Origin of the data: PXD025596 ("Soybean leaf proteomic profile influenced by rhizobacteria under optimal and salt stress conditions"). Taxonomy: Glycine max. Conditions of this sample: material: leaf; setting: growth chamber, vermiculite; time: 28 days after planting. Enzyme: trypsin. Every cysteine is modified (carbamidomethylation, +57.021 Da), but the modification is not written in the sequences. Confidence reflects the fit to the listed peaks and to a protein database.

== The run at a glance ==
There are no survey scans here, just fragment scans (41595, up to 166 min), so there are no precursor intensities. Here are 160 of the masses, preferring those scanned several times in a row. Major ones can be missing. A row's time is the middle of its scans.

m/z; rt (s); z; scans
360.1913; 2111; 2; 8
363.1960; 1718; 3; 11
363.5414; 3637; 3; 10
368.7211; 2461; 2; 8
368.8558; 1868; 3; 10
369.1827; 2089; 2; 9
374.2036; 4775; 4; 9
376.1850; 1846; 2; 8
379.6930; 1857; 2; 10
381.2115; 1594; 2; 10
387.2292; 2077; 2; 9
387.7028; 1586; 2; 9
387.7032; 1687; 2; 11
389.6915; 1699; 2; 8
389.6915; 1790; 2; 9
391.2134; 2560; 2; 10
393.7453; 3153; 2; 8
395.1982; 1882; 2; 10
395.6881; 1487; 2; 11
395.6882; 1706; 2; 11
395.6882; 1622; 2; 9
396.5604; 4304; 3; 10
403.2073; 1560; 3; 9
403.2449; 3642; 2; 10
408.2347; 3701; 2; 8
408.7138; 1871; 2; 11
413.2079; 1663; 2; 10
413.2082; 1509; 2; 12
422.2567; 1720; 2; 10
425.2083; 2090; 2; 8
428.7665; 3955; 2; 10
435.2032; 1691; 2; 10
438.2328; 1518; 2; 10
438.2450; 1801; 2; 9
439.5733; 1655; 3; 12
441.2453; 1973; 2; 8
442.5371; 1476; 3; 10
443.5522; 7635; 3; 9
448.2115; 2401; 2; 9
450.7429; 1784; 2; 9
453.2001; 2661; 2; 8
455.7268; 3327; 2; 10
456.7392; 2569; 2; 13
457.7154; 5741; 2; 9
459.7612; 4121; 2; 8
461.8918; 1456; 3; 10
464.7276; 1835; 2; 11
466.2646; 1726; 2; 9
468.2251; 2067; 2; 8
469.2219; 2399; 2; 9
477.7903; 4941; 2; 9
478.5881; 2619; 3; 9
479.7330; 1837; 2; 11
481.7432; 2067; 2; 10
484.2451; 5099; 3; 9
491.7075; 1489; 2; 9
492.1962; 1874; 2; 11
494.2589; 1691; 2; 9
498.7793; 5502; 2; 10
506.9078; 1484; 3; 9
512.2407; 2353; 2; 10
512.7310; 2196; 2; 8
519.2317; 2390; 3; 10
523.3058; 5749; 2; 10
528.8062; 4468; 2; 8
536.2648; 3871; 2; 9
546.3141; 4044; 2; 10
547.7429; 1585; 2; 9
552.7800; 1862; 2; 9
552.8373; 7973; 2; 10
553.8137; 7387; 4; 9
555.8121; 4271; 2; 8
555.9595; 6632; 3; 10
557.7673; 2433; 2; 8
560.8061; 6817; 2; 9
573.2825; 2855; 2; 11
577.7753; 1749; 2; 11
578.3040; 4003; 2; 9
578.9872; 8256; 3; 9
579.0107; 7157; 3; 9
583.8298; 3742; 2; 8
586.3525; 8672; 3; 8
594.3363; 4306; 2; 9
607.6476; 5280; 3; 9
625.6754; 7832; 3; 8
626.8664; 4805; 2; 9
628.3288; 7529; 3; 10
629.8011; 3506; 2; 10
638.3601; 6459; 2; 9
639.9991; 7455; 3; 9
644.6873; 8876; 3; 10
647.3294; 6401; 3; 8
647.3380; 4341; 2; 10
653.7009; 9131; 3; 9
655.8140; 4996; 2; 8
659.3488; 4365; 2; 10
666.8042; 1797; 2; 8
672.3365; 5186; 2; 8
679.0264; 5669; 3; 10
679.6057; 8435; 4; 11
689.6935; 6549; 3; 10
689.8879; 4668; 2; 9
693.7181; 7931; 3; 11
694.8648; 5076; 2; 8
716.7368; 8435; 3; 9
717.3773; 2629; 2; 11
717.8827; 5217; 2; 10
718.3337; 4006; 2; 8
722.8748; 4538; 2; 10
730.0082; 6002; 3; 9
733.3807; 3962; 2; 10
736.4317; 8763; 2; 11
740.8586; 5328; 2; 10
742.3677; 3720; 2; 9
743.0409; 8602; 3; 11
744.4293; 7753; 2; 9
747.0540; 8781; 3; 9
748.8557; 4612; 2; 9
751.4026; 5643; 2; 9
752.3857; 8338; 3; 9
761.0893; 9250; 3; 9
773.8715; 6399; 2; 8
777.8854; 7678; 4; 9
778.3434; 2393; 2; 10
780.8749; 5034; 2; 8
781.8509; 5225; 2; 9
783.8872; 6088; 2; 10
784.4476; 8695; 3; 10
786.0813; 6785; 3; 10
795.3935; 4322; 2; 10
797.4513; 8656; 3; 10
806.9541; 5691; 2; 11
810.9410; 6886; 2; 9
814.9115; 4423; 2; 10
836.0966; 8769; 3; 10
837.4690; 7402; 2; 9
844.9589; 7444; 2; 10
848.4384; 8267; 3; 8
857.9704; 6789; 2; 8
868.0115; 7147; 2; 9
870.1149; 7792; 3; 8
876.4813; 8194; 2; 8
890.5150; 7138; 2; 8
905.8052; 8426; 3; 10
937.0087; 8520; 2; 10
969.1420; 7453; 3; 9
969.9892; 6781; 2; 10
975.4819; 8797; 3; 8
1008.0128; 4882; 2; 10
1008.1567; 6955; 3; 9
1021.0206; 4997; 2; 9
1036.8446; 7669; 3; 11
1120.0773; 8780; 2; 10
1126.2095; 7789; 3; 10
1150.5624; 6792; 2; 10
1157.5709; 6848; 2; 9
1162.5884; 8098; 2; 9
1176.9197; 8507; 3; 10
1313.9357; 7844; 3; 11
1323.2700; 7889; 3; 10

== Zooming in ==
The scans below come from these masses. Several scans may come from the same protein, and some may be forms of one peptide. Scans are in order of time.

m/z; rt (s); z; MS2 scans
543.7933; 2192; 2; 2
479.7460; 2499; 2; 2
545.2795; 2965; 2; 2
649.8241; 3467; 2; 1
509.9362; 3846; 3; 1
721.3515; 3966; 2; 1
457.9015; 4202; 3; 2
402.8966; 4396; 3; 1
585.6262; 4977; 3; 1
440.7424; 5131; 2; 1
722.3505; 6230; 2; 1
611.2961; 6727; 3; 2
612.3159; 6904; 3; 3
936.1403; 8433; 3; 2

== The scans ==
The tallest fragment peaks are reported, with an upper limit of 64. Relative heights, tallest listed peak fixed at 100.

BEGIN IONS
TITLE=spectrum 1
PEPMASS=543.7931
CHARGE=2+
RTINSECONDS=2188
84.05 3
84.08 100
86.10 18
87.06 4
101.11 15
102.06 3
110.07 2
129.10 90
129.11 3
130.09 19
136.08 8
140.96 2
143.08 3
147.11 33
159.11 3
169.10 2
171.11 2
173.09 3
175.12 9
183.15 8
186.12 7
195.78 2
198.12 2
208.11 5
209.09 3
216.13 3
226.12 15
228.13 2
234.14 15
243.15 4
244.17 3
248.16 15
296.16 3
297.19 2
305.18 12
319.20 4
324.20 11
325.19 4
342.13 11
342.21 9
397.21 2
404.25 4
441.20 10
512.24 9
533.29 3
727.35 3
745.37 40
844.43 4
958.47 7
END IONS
Possible peptides:
  KNVPDEVASK: high
Protein: Triosephosphate isomerase, chloroplastic (LOC100819824, A0A0R0EPH6)
Ion assignments: 84.05: Imm-E-H2O; 84.08: Imm-K-NH3; 87.06: Imm-N; 101.11: a1; 102.06: Imm-E; 129.10: y1-H2O; 130.09: y1-NH3; 147.11: y1; 216.13: y2-H2O; 226.12: b2-NH3; 234.14: y2; 243.15: b2; 305.18: y3; 324.20: b3-H2O; 325.19: b3-NH3; 342.13: PDE internal; 342.21: b3; 404.25: y4; 441.20: VPDE internal; 512.24: PDEVA internal; 533.29: y5; 727.35: y7-H2O; 745.37: y7; 844.43: y8; 958.47: y9

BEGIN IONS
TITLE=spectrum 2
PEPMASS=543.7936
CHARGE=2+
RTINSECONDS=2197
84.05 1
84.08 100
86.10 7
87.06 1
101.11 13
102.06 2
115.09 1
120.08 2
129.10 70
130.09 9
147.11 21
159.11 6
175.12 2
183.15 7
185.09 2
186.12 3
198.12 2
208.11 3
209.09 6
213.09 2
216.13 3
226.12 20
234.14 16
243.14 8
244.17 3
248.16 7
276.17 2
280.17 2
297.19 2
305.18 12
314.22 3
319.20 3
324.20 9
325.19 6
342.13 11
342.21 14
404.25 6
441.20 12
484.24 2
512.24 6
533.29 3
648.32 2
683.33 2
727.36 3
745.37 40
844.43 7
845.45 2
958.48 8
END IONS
Same precursor as scan 1 and at about the same time. Recurring here: that scan's y1, y2, y3, y4, y5, y7, y8 and y9.
Possible peptides:
  KNVPDEVASK: high
Protein: Triosephosphate isomerase, chloroplastic (LOC100819824, A0A0R0EPH6)
Ion assignments: 84.05: Imm-E-H2O; 84.08: Imm-K-NH3; 87.06: Imm-N; 101.11: a1; 102.06: Imm-E; 129.10: y1-H2O; 130.09: y1-NH3; 147.11: y1; 185.09: PD-CO internal; 213.09: PD internal; 216.13: y2-H2O; 226.12: b2-NH3; 234.14: y2; 243.14: b2; 305.18: y3; 314.22: a3; 324.20: b3-H2O; 325.19: b3-NH3; 342.13: PDE internal; 342.21: b3; 404.25: y4; 441.20: VPDE internal; 512.24: PDEVA internal; 533.29: y5; 648.32: y6; 683.33: b6; 727.36: y7-H2O; 745.37: y7; 844.43: y8; 958.48: y9

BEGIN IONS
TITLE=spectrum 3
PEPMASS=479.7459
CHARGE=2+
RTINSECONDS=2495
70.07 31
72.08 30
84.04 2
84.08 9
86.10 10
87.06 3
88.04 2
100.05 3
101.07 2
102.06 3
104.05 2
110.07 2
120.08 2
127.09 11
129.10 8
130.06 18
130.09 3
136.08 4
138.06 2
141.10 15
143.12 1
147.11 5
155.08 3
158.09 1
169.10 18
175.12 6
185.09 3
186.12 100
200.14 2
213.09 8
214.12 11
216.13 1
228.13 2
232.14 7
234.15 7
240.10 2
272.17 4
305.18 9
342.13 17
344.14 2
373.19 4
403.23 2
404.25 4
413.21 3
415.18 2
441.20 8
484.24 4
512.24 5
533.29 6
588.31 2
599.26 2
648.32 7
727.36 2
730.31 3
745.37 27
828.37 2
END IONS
Relative to scan 1, this peptide measures about 128.09 Da lighter. Shared peaks include scan 1's y1, y2, y3, y4, y5 and y7. Shifted by that mass: scan 1's b3 to 214.12 (b2 here).
Possible peptides:
  NVPDEVASK: high
Protein: Triosephosphate isomerase, chloroplastic (LOC100819824, A0A0R0EPH6)
Ion assignments: 70.07: Imm-P; 72.08: Imm-V; 84.04: Imm-E-H2O; 84.08: Imm-K-NH3; 87.06: a1; 88.04: Imm-D; 102.06: Imm-E; 129.10: y1-H2O; 130.09: y1-NH3; 147.11: y1; 185.09: PD-CO internal; 186.12: a2; 213.09: PD internal; 214.12: b2; 216.13: y2-H2O; 234.15: y2; 305.18: y3; 342.13: PDE internal; 344.14: DEV internal; 373.19: y7 2+; 404.25: y4; 415.18: DEVA internal; 441.20: VPDE internal; 512.24: PDEVA internal; 533.29: y5; 599.26: PDEVAS internal; 648.32: y6; 727.36: y7-H2O; 745.37: y7

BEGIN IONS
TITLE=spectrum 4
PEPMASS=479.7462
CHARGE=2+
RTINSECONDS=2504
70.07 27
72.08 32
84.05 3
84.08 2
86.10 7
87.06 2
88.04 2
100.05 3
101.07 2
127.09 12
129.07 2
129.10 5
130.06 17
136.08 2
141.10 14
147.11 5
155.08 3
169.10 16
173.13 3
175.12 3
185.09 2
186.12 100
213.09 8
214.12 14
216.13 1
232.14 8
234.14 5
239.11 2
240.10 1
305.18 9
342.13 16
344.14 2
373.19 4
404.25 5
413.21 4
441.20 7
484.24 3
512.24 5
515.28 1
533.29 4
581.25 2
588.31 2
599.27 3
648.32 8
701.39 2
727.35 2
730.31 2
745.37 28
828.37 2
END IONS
Same precursor as scan 3 and at about the same time. Recurring here: that scan's y1, y2, y3, y4, y5, y6, y7 and y7 2+.
Possible peptides:
  NVPDEVASK: high
Protein: Triosephosphate isomerase, chloroplastic (LOC100819824, A0A0R0EPH6)
Ion assignments: 70.07: Imm-P; 72.08: Imm-V; 84.05: Imm-E-H2O; 84.08: Imm-K-NH3; 87.06: a1; 88.04: Imm-D; 129.10: y1-H2O; 147.11: y1; 185.09: PD-CO internal; 186.12: a2; 213.09: PD internal; 214.12: b2; 216.13: y2-H2O; 234.14: y2; 305.18: y3; 342.13: PDE internal; 344.14: DEV internal; 373.19: y7 2+; 404.25: y4; 441.20: VPDE internal; 512.24: PDEVA internal; 515.28: y5-H2O; 533.29: y5; 599.27: PDEVAS internal; 648.32: y6; 745.37: y7

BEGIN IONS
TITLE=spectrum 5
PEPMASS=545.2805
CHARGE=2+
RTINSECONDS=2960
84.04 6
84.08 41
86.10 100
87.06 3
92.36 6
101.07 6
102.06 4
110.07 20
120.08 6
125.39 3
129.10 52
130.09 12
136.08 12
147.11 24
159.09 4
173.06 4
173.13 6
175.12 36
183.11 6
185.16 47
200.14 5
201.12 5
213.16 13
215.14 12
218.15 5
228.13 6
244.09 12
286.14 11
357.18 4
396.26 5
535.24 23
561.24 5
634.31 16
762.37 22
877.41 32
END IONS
Possible peptides:
  VLDGAVGTSDR: high
Protein: K Homology domain-containing protein (LOC100802089, I1LVL8)
Ion assignments: 86.10: Imm-L/I; 173.06: DG internal; 175.12: y1; 185.16: a2; 213.16: b2; 228.13: GAV internal; 244.09: DGA internal; 286.14: LDG internal; 357.18: LDGA internal; 535.24: y5; 634.31: y6; 762.37: y8; 877.41: y9

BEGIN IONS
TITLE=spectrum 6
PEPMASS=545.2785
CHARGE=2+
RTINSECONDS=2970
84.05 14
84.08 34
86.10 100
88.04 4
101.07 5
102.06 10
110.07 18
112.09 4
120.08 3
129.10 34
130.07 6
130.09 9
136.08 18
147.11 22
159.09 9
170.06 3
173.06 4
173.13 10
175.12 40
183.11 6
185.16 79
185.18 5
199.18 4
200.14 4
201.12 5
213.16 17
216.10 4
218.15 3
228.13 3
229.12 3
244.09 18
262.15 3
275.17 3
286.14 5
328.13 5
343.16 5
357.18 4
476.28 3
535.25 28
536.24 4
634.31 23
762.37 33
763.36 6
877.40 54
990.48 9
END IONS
The same precursor as scan 5 and at about the same time. Shared peaks include scan 5's b2, y1, y5, y6, y8 and y9.
Possible peptides:
  VLDGAVGTSDR: high
Protein: K Homology domain-containing protein (LOC100802089, I1LVL8)
Ion assignments: 86.10: Imm-L/I; 88.04: Imm-D; 112.09: Imm-R-NH3; 173.06: DG internal; 175.12: y1; 185.16: a2; 201.12: LD-CO internal; 213.16: b2; 228.13: GAV internal; 229.12: LD internal; 244.09: DGA internal; 286.14: LDG internal; 343.16: DGAV internal; 357.18: LDGA internal; 535.25: y5; 634.31: y6; 762.37: y8; 877.40: y9; 990.48: y10

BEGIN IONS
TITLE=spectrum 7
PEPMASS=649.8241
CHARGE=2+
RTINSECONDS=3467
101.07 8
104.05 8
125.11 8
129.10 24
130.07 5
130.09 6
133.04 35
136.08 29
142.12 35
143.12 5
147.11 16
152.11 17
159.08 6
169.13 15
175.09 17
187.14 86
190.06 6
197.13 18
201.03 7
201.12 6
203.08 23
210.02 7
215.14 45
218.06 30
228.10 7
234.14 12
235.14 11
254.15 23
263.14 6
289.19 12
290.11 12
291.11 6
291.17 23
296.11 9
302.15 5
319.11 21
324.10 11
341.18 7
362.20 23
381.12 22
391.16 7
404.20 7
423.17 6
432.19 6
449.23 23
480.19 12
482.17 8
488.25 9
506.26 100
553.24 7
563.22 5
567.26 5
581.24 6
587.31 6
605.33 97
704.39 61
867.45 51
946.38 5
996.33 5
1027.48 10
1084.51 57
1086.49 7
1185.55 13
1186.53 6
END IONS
Possible peptides:
  LTGCYVVGSAGSK: high
Protein: Enoyl reductase (ER) domain-containing protein (GLYMA_03G098900, I1JMF7)
Ion assignments: 129.10: y1-H2O; 130.09: y1-NH3; 133.04: Imm-C(cam); 136.08: Imm-Y; 147.11: y1; 159.08: TG internal; 187.14: a2; 190.06: GC-CO internal; 197.13: b2-H2O; 215.14: b2; 218.06: GC internal; 234.14: y2; 235.14: YV-CO internal; 254.15: b3-H2O; 263.14: YV internal; 291.17: y3; 296.11: CY-CO internal; 319.11: TGC internal; 324.10: CY internal; 362.20: y4; 381.12: GCY internal; 404.20: a4; 423.17: CYV internal; 432.19: b4; 449.23: y5; 480.19: GCYV internal; 482.17: TGCY internal; 488.25: y6-H2O; 506.26: y6; 587.31: y7-H2O; 605.33: y7; 704.39: y8; 867.45: y9; 1027.48: y10; 1084.51: y11; 1185.55: y12

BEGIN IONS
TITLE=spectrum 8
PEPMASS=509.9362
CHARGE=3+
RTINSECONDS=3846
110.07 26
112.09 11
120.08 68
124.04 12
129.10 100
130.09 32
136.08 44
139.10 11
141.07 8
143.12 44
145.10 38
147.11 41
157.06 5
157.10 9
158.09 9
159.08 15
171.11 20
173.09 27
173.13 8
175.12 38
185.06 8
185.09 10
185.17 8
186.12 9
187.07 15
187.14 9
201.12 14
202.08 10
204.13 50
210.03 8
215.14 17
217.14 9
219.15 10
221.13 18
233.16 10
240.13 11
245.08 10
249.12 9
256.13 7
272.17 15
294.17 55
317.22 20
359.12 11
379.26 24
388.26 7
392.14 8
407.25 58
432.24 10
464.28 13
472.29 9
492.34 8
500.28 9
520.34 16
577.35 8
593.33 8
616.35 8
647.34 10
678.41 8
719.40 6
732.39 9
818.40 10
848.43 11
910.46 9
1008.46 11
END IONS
Possible peptides:
  RHIIGENDEFIGK: low
  RHIIGENDEFLGK: low
The sequence fits with Ile and with Leu.
Protein: Triosephosphate isomerase, chloroplastic (LOC100819824, A0A0R0EPH6)
Ion assignments under the best match: 110.07: Imm-H; 112.09: Imm-R-NH3; 120.08: Imm-F; 129.10: y1-H2O; 130.09: y1-NH3; 147.11: y1; 186.12: y2-H2O; 204.13: y2; 294.17: b2; 317.22: y3; 359.12: END internal; 379.26: a3; 392.14: DEF internal; 407.25: b3; 464.28: y4; 492.34: a4; 520.34: b4; 577.35: b5; 593.33: y5; 1008.46: y9

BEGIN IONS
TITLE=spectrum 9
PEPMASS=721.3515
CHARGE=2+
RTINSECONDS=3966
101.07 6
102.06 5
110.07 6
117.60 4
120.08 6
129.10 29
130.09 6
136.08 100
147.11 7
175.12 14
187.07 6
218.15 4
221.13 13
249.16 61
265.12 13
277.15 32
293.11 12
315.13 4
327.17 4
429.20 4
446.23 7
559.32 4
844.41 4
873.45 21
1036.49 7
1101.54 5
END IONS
Possible peptides:
  LYEYGEQLNNAK: high
Protein: Apoptosis inhibitor 5 (LOC100803493, I1M042)
Ion assignments: 101.07: Imm-Q; 102.06: Imm-E; 129.10: y1-H2O; 130.09: y1-NH3; 136.08: Imm-Y; 147.11: y1; 187.07: GE internal; 218.15: y2; 249.16: a2; 265.12: YE-CO internal; 277.15: b2; 293.11: YE internal; 315.13: GEQ internal; 429.20: y4-NH3; 446.23: y4; 559.32: y5; 873.45: y8; 1036.49: y9

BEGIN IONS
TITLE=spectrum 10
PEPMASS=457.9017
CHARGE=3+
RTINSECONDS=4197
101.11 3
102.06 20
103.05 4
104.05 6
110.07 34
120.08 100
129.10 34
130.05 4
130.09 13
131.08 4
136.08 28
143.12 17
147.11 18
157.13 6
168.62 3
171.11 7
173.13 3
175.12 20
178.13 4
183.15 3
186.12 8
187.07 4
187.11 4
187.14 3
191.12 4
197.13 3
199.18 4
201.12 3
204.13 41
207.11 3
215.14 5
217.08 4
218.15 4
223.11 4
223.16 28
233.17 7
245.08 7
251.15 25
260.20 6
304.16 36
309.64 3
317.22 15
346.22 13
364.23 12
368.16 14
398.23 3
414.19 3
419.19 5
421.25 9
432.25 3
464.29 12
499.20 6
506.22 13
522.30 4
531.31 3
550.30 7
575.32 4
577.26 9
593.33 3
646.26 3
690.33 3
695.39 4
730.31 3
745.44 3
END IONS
Possible peptides:
  HIIGENDEFIGK: low
  HIIGENDEFLGK: low
The sequence fits with Ile and with Leu.
Protein: Triosephosphate isomerase, chloroplastic (LOC100819824, A0A0R0EPH6)
Ion assignments under the best match: 101.11: Imm-K; 102.06: Imm-E; 110.07: Imm-H; 120.08: Imm-F; 129.10: y1-H2O; 130.09: y1-NH3; 143.12: IG-CO internal; 147.11: y1; 171.11: IG internal; 186.12: y2-H2O; 187.07: GE internal; 187.11: y2-NH3; 204.13: y2; 217.08: DE-CO internal; 223.16: a2; 245.08: DE internal; 251.15: b2; 317.22: y3; 346.22: b3-H2O; 364.23: b3; 421.25: b4; 464.29: y4; 522.30: a5; 550.30: b5; 575.32: y5-H2O; 593.33: y5
Probably co-isolated: TEHMFFASDER (3+, m/z 457.20): 175.12: y1; 304.16: y2; 368.16: b3; 419.19: y3; 499.20: b4; 506.22: y4; 577.26: y5; 646.26: b5

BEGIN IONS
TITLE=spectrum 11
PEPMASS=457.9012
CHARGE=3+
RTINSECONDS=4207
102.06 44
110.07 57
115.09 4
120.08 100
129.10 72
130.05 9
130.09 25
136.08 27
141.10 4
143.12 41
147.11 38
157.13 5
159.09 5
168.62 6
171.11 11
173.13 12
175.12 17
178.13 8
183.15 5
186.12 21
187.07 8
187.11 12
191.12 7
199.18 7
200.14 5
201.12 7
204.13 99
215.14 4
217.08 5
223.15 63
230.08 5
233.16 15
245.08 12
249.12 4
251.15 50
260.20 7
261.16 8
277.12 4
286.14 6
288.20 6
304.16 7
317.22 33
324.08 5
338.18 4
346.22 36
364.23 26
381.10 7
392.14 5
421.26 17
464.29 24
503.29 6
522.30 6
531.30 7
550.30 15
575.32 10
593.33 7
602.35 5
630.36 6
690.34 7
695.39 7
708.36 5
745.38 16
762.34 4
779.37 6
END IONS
Possible peptides:
  HIIGENDEFIGK: low
  HIIGENDEFLGK: low
The sequence fits with Ile and with Leu.
Protein: Triosephosphate isomerase, chloroplastic (LOC100819824, A0A0R0EPH6)
Ion assignments under the best match: 102.06: Imm-E; 110.07: Imm-H; 120.08: Imm-F; 129.10: y1-H2O; 130.09: y1-NH3; 143.12: IG-CO internal; 147.11: y1; 171.11: IG internal; 186.12: y2-H2O; 187.07: GE internal; 187.11: y2-NH3; 204.13: y2; 217.08: DE-CO internal; 223.15: a2; 230.08: ND internal; 245.08: DE internal; 249.12: EF-CO internal; 251.15: b2; 277.12: EF internal; 317.22: y3; 346.22: b3-H2O; 364.23: b3; 392.14: DEF internal; 421.26: b4; 464.29: y4; 522.30: a5; 550.30: b5; 575.32: y5-H2O; 593.33: y5; 690.34: y6-H2O; 708.36: y6; 762.34: b7-NH3; 779.37: b7

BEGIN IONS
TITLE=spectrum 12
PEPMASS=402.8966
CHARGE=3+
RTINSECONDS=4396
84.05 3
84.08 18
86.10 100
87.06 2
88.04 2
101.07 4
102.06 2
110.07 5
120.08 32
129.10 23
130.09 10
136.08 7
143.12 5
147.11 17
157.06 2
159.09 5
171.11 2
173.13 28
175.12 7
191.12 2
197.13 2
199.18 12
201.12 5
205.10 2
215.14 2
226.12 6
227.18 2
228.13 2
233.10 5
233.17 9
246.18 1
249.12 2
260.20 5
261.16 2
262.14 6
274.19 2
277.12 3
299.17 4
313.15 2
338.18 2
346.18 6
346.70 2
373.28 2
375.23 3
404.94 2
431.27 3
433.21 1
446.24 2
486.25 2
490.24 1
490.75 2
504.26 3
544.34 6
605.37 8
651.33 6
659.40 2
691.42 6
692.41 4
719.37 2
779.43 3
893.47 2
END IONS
Possible peptides:
  LLSNKFELDK: high
Protein: EF-hand domain-containing protein (LOC100820516, I1LIP5)
Ion assignments: 84.05: Imm-E-H2O; 84.08: Imm-K-NH3; 86.10: Imm-L/I; 87.06: Imm-N; 88.04: Imm-D; 102.06: Imm-E; 120.08: Imm-F; 129.10: y1-H2O; 130.09: y1-NH3; 147.11: y1; 173.13: LS-CO internal; 199.18: a2; 201.12: LS internal; 227.18: b2; 249.12: FE-CO internal; 262.14: y2; 277.12: FE internal; 486.25: y4-H2O; 490.75: y8 2+; 504.26: y4; 651.33: y5; 779.43: y6; 893.47: y7

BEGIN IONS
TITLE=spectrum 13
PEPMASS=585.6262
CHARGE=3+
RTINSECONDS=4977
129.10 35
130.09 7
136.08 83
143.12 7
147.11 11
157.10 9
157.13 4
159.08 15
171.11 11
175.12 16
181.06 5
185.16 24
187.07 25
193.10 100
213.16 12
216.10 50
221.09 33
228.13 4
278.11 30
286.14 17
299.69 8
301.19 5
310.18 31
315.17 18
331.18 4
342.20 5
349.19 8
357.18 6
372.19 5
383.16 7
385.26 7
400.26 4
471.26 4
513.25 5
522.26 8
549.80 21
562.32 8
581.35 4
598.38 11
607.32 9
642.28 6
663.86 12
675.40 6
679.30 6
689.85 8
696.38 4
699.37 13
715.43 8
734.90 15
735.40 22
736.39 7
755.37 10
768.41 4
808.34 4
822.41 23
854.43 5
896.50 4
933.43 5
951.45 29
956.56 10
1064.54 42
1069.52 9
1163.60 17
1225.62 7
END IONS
Possible peptides:
  GYGVSQVLESGRPDYK: high
Protein: Enoyl reductase (ER) domain-containing protein (GLYMA_03G098900, I1JMF7)
Ion assignments: 129.10: y1-H2O; 130.09: y1-NH3; 136.08: Imm-Y; 147.11: y1; 157.10: GV internal; 185.16: VL-CO internal; 193.10: a2; 213.16: VL internal; 216.10: SQ internal; 221.09: b2; 228.13: QV internal; 278.11: b3; 310.18: y2; 315.17: VSQ internal; 342.20: VLE internal; 372.19: GVSQ internal; 522.26: y4; 689.85: y12 2+; 822.41: y7; 933.43: y8-H2O; 951.45: y8; 1064.54: y9; 1163.60: y10

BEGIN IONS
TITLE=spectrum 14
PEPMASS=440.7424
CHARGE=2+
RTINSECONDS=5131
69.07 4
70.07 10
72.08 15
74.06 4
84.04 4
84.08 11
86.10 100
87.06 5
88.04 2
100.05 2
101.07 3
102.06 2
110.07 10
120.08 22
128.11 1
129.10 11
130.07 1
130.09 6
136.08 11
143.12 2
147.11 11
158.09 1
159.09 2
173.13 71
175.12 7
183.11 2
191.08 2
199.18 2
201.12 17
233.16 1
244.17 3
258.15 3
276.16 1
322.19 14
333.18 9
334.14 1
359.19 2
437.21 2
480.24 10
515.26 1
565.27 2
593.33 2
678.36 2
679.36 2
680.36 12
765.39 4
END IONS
Possible peptides:
  SLSLFGEK: high
Protein: Apoptosis inhibitor 5 (LOC100803493, I1M042)
Ion assignments: 84.04: Imm-E-H2O; 84.08: Imm-K-NH3; 86.10: Imm-L/I; 102.06: Imm-E; 120.08: Imm-F; 129.10: y1-H2O; 130.09: y1-NH3; 147.11: y1; 173.13: a2; 183.11: b2-H2O; 201.12: b2; 258.15: y2-H2O; 276.16: y2; 333.18: y3; 334.14: FGE internal; 480.24: y4; 593.33: y5; 680.36: y6

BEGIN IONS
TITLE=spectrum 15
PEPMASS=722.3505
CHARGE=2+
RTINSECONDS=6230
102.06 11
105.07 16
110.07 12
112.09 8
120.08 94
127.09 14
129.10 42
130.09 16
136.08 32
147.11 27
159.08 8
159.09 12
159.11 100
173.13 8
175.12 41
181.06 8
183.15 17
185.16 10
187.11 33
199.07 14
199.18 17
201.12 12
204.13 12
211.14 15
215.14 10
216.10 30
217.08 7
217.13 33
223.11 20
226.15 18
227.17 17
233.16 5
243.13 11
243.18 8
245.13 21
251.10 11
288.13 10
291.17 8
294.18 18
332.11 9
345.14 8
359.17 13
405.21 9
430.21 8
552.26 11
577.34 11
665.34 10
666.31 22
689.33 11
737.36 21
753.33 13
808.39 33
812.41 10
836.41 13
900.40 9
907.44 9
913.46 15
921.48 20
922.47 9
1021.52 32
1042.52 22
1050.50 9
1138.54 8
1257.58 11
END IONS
Possible peptides:
  SVSQETFLEEFK: high
Protein: EF-hand domain-containing protein (LOC100820516, I1LIP5)
Ion assignments: 102.06: Imm-E; 120.08: Imm-F; 129.10: y1-H2O; 130.09: y1-NH3; 147.11: y1; 159.11: a2; 187.11: b2; 294.18: y2; 345.14: SQE internal; 405.21: y3-H2O; 552.26: y4; 665.34: y5; 812.41: y6; 913.46: y7; 1042.52: y8

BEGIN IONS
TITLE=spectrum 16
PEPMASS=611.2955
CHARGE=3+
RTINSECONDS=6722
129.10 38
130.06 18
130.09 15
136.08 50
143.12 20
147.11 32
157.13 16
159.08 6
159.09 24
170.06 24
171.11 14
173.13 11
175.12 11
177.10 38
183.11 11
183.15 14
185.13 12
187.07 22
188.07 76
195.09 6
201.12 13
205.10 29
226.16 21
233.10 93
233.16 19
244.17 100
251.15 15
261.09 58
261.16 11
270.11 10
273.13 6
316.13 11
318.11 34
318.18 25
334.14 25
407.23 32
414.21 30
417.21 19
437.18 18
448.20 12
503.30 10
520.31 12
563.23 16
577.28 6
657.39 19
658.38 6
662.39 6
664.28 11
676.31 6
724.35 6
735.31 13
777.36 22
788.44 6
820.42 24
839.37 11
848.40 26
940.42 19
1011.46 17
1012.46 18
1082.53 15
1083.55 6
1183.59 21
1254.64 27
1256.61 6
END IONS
Possible peptides:
  MEGFIATDFYHLYPK: high
Protein: Enoyl reductase (ER) domain-containing protein (GLYMA_03G098900, I1JMF7)
Ion assignments: 129.10: y1-H2O; 130.09: y1-NH3; 136.08: Imm-Y; 147.11: y1; 226.16: y2-H2O; 233.10: a2; 244.17: y2; 261.09: b2; 316.13: EGF-H2O internal; 318.11: b3; 318.18: GFI internal; 334.14: EGF internal; 407.23: y3; 414.21: YHL internal; 448.20: FYH internal; 520.31: y4; 563.23: DFYH internal; 1012.46: b9; 1082.53: y8; 1183.59: y9; 1254.64: y10

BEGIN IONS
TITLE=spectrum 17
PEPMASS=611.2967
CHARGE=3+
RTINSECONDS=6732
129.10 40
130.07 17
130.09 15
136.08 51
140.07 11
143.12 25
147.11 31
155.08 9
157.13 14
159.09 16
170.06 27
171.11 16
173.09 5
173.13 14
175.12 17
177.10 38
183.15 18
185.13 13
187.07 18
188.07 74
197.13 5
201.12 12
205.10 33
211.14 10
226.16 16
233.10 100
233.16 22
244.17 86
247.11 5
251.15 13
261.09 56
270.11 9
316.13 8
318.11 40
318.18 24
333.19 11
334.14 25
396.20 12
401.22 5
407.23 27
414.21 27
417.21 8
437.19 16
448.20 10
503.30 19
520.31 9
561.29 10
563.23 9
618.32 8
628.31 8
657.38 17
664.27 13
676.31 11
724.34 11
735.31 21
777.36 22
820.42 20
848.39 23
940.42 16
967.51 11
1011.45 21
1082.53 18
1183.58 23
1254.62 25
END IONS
The same precursor as scan 16 and at about the same time. Shared peaks include scan 16's b3, y1, y2, y3, y4, y8, y9 and y10.
Possible peptides:
  MEGFIATDFYHLYPK: high
Protein: Enoyl reductase (ER) domain-containing protein (GLYMA_03G098900, I1JMF7)
Ion assignments: 129.10: y1-H2O; 130.09: y1-NH3; 136.08: Imm-Y; 147.11: y1; 155.08: AT-H2O internal; 157.13: IA-CO internal; 173.09: AT internal; 177.10: GF-CO internal; 185.13: IA internal; 187.07: EG internal; 205.10: GF internal; 226.16: y2-H2O; 233.10: a2; 244.17: y2; 251.15: HL internal; 261.09: b2; 316.13: EGF-H2O internal; 318.11: b3; 318.18: GFI internal; 334.14: EGF internal; 407.23: y3; 414.21: YHL internal; 448.20: FYH internal; 520.31: y4; 561.29: FYHL internal; 563.23: DFYH internal; 657.38: y5; 820.42: y6; 967.51: y7; 1082.53: y8; 1183.58: y9; 1254.62: y10

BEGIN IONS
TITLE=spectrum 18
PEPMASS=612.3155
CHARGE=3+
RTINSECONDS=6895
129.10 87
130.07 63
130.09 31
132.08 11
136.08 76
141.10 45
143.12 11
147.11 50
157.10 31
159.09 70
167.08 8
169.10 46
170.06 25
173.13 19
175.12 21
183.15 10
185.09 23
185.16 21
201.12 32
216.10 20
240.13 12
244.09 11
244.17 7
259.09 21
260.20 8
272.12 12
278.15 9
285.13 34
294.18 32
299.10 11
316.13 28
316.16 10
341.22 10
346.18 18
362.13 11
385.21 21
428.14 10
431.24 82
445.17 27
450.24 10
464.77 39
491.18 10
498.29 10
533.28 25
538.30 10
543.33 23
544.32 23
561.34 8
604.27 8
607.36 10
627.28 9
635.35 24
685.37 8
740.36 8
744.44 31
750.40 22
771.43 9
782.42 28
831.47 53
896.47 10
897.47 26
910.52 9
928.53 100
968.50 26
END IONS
Possible peptides:
  WEEYSLVPSSLIHFK: high
Protein: Enoyl reductase (ER) domain-containing protein (GLYMA_03G098900, I1JMF7)
Ion assignments: 129.10: y1-H2O; 130.09: y1-NH3; 136.08: Imm-Y; 147.11: y1; 157.10: PS-CO internal; 159.09: Imm-W; 167.08: PS-H2O internal; 173.13: SL-CO internal; 185.09: PS internal; 201.12: SL internal; 259.09: EE internal; 272.12: PSS internal; 285.13: HF internal; 294.18: y2; 316.13: b2; 385.21: PSSL internal; 431.24: y3; 445.17: b3; 464.77: y8 2+; 498.29: PSSLI internal; 544.32: y4; 635.35: PSSLIH internal; 744.44: y6; 831.47: y7; 910.52: y8-H2O; 928.53: y8

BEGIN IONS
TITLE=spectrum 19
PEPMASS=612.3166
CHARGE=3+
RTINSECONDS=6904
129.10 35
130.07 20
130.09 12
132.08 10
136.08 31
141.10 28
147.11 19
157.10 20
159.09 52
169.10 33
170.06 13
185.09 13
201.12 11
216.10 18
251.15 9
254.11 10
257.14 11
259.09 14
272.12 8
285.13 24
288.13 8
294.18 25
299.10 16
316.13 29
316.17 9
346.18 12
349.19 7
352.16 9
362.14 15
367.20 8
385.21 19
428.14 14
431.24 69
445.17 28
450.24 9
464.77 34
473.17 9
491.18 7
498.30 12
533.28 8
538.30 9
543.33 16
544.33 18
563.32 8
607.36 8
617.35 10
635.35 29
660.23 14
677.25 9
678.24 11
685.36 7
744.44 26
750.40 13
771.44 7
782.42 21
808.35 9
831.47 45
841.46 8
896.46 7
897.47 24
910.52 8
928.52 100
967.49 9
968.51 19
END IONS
The same precursor as scan 18 and at about the same time. Shared peaks include scan 18's y1, y2, y3, y4, y6, y7, y8 and y8 2+.
Possible peptides:
  WEEYSLVPSSLIHFK: high
Protein: Enoyl reductase (ER) domain-containing protein (GLYMA_03G098900, I1JMF7)
Ion assignments: 129.10: y1-H2O; 130.09: y1-NH3; 136.08: Imm-Y; 147.11: y1; 157.10: PS-CO internal; 159.09: Imm-W; 185.09: PS internal; 201.12: SL internal; 251.15: IH internal; 254.11: PSS-H2O internal; 257.14: HF-CO internal; 259.09: EE internal; 272.12: PSS internal; 285.13: HF internal; 288.13: a2; 294.18: y2; 316.13: b2; 385.21: PSSL internal; 431.24: y3; 445.17: b3; 464.77: y8 2+; 544.33: y4; 635.35: PSSLIH internal; 677.25: b5-H2O; 744.44: y6; 808.35: b6; 831.47: y7; 910.52: y8-H2O; 928.52: y8

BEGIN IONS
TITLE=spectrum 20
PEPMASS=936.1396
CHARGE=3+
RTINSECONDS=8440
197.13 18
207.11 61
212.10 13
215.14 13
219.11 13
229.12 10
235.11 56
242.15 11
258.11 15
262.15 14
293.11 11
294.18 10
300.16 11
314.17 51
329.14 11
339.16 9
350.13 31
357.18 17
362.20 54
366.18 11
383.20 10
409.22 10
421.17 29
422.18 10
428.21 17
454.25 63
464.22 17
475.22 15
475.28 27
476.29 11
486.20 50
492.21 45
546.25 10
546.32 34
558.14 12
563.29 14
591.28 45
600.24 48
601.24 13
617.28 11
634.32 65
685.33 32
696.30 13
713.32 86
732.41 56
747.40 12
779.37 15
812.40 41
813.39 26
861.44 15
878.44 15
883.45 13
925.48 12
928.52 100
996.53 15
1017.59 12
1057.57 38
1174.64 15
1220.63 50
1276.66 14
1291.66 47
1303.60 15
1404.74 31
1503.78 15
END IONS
Possible peptides:
  AYADAVPSWDNIVIAYEPVWAIGTGK: high
Protein: Triosephosphate isomerase, chloroplastic (LOC100819824, A0A0R0EPH6)
Ion assignments: 197.13: VP internal; 207.11: a2; 235.11: b2; 242.15: AIG internal; 258.11: ADA internal; 293.11: YE internal; 350.13: YAD internal; 357.18: ADAV internal; 362.20: y4; 421.17: b4; 454.25: PVWA internal; 464.22: a5; 475.28: y5; 486.20: PSWD internal; 492.21: b5; 546.32: y6; 591.28: b6; 600.24: PSWDN internal; 713.32: PSWDNI internal; 732.41: y7; 928.52: y9; 1057.57: y10; 1220.63: y11; 1291.66: y12; 1303.60: b12; 1404.74: y13
Probably co-isolated: FAFADFSLLNLPDQFK (2+, m/z 936.98): 219.11: b2; 294.18: y2; 366.18: b3; 634.32: y5; 747.40: y6; 1174.64: y10

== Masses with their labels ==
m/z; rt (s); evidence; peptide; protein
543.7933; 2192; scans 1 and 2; KNVPDEVASK; Triosephosphate isomerase, chloroplastic (A0A0R0EPH6)
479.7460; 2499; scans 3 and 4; NVPDEVASK; Triosephosphate isomerase, chloroplastic (A0A0R0EPH6)
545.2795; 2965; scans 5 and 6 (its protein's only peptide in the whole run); VLDGAVGTSDR; K Homology domain-containing protein (I1LVL8) (rests on one peptide)
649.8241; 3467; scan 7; LTGCYVVGSAGSK; Enoyl reductase (ER) domain-containing protein (I1JMF7)
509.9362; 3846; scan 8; RHIIGENDEFIGK (I or L uncertain); Triosephosphate isomerase, chloroplastic (A0A0R0EPH6)
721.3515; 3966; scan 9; LYEYGEQLNNAK; Apoptosis inhibitor 5 (I1M042)
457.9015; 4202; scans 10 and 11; HIIGENDEFIGK (I or L uncertain); Triosephosphate isomerase, chloroplastic (A0A0R0EPH6)
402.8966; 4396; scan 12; LLSNKFELDK; EF-hand domain-containing protein (I1LIP5)
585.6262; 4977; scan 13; GYGVSQVLESGRPDYK; Enoyl reductase (ER) domain-containing protein (I1JMF7)
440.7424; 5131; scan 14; SLSLFGEK; Apoptosis inhibitor 5 (I1M042)
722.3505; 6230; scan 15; SVSQETFLEEFK; EF-hand domain-containing protein (I1LIP5)
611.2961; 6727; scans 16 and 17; MEGFIATDFYHLYPK; Enoyl reductase (ER) domain-containing protein (I1JMF7)
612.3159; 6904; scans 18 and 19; WEEYSLVPSSLIHFK; Enoyl reductase (ER) domain-containing protein (I1JMF7)
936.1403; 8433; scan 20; AYADAVPSWDNIVIAYEPVWAIGTGK; Triosephosphate isomerase, chloroplastic (A0A0R0EPH6)

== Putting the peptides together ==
- Scans 1, 2, 3, 4, 8, 10, 11 and 20: 5 peptides of Triosephosphate isomerase, chloroplastic (LOC100819824, A0A0R0EPH6). These scans cover residues 153-165, 203-228 and 248-257 of its 309 residues.
- Scans 7, 13, 16, 17, 18 and 19: 4 peptides of Enoyl reductase (ER) domain-containing protein (GLYMA_03G098900, I1JMF7). These scans cover residues 78-93, 104-118, 175-187 and 278-292 of its 342 residues.
- Scans 9 and 14: 2 peptides of Apoptosis inhibitor 5 (LOC100803493, I1M042). These scans cover residues 15-26 and 216-223 of its 551 residues.
- Scans 12 and 15: 2 peptides of EF-hand domain-containing protein (LOC100820516, I1LIP5). These scans cover residues 208-219 and 251-260 of its 376 residues.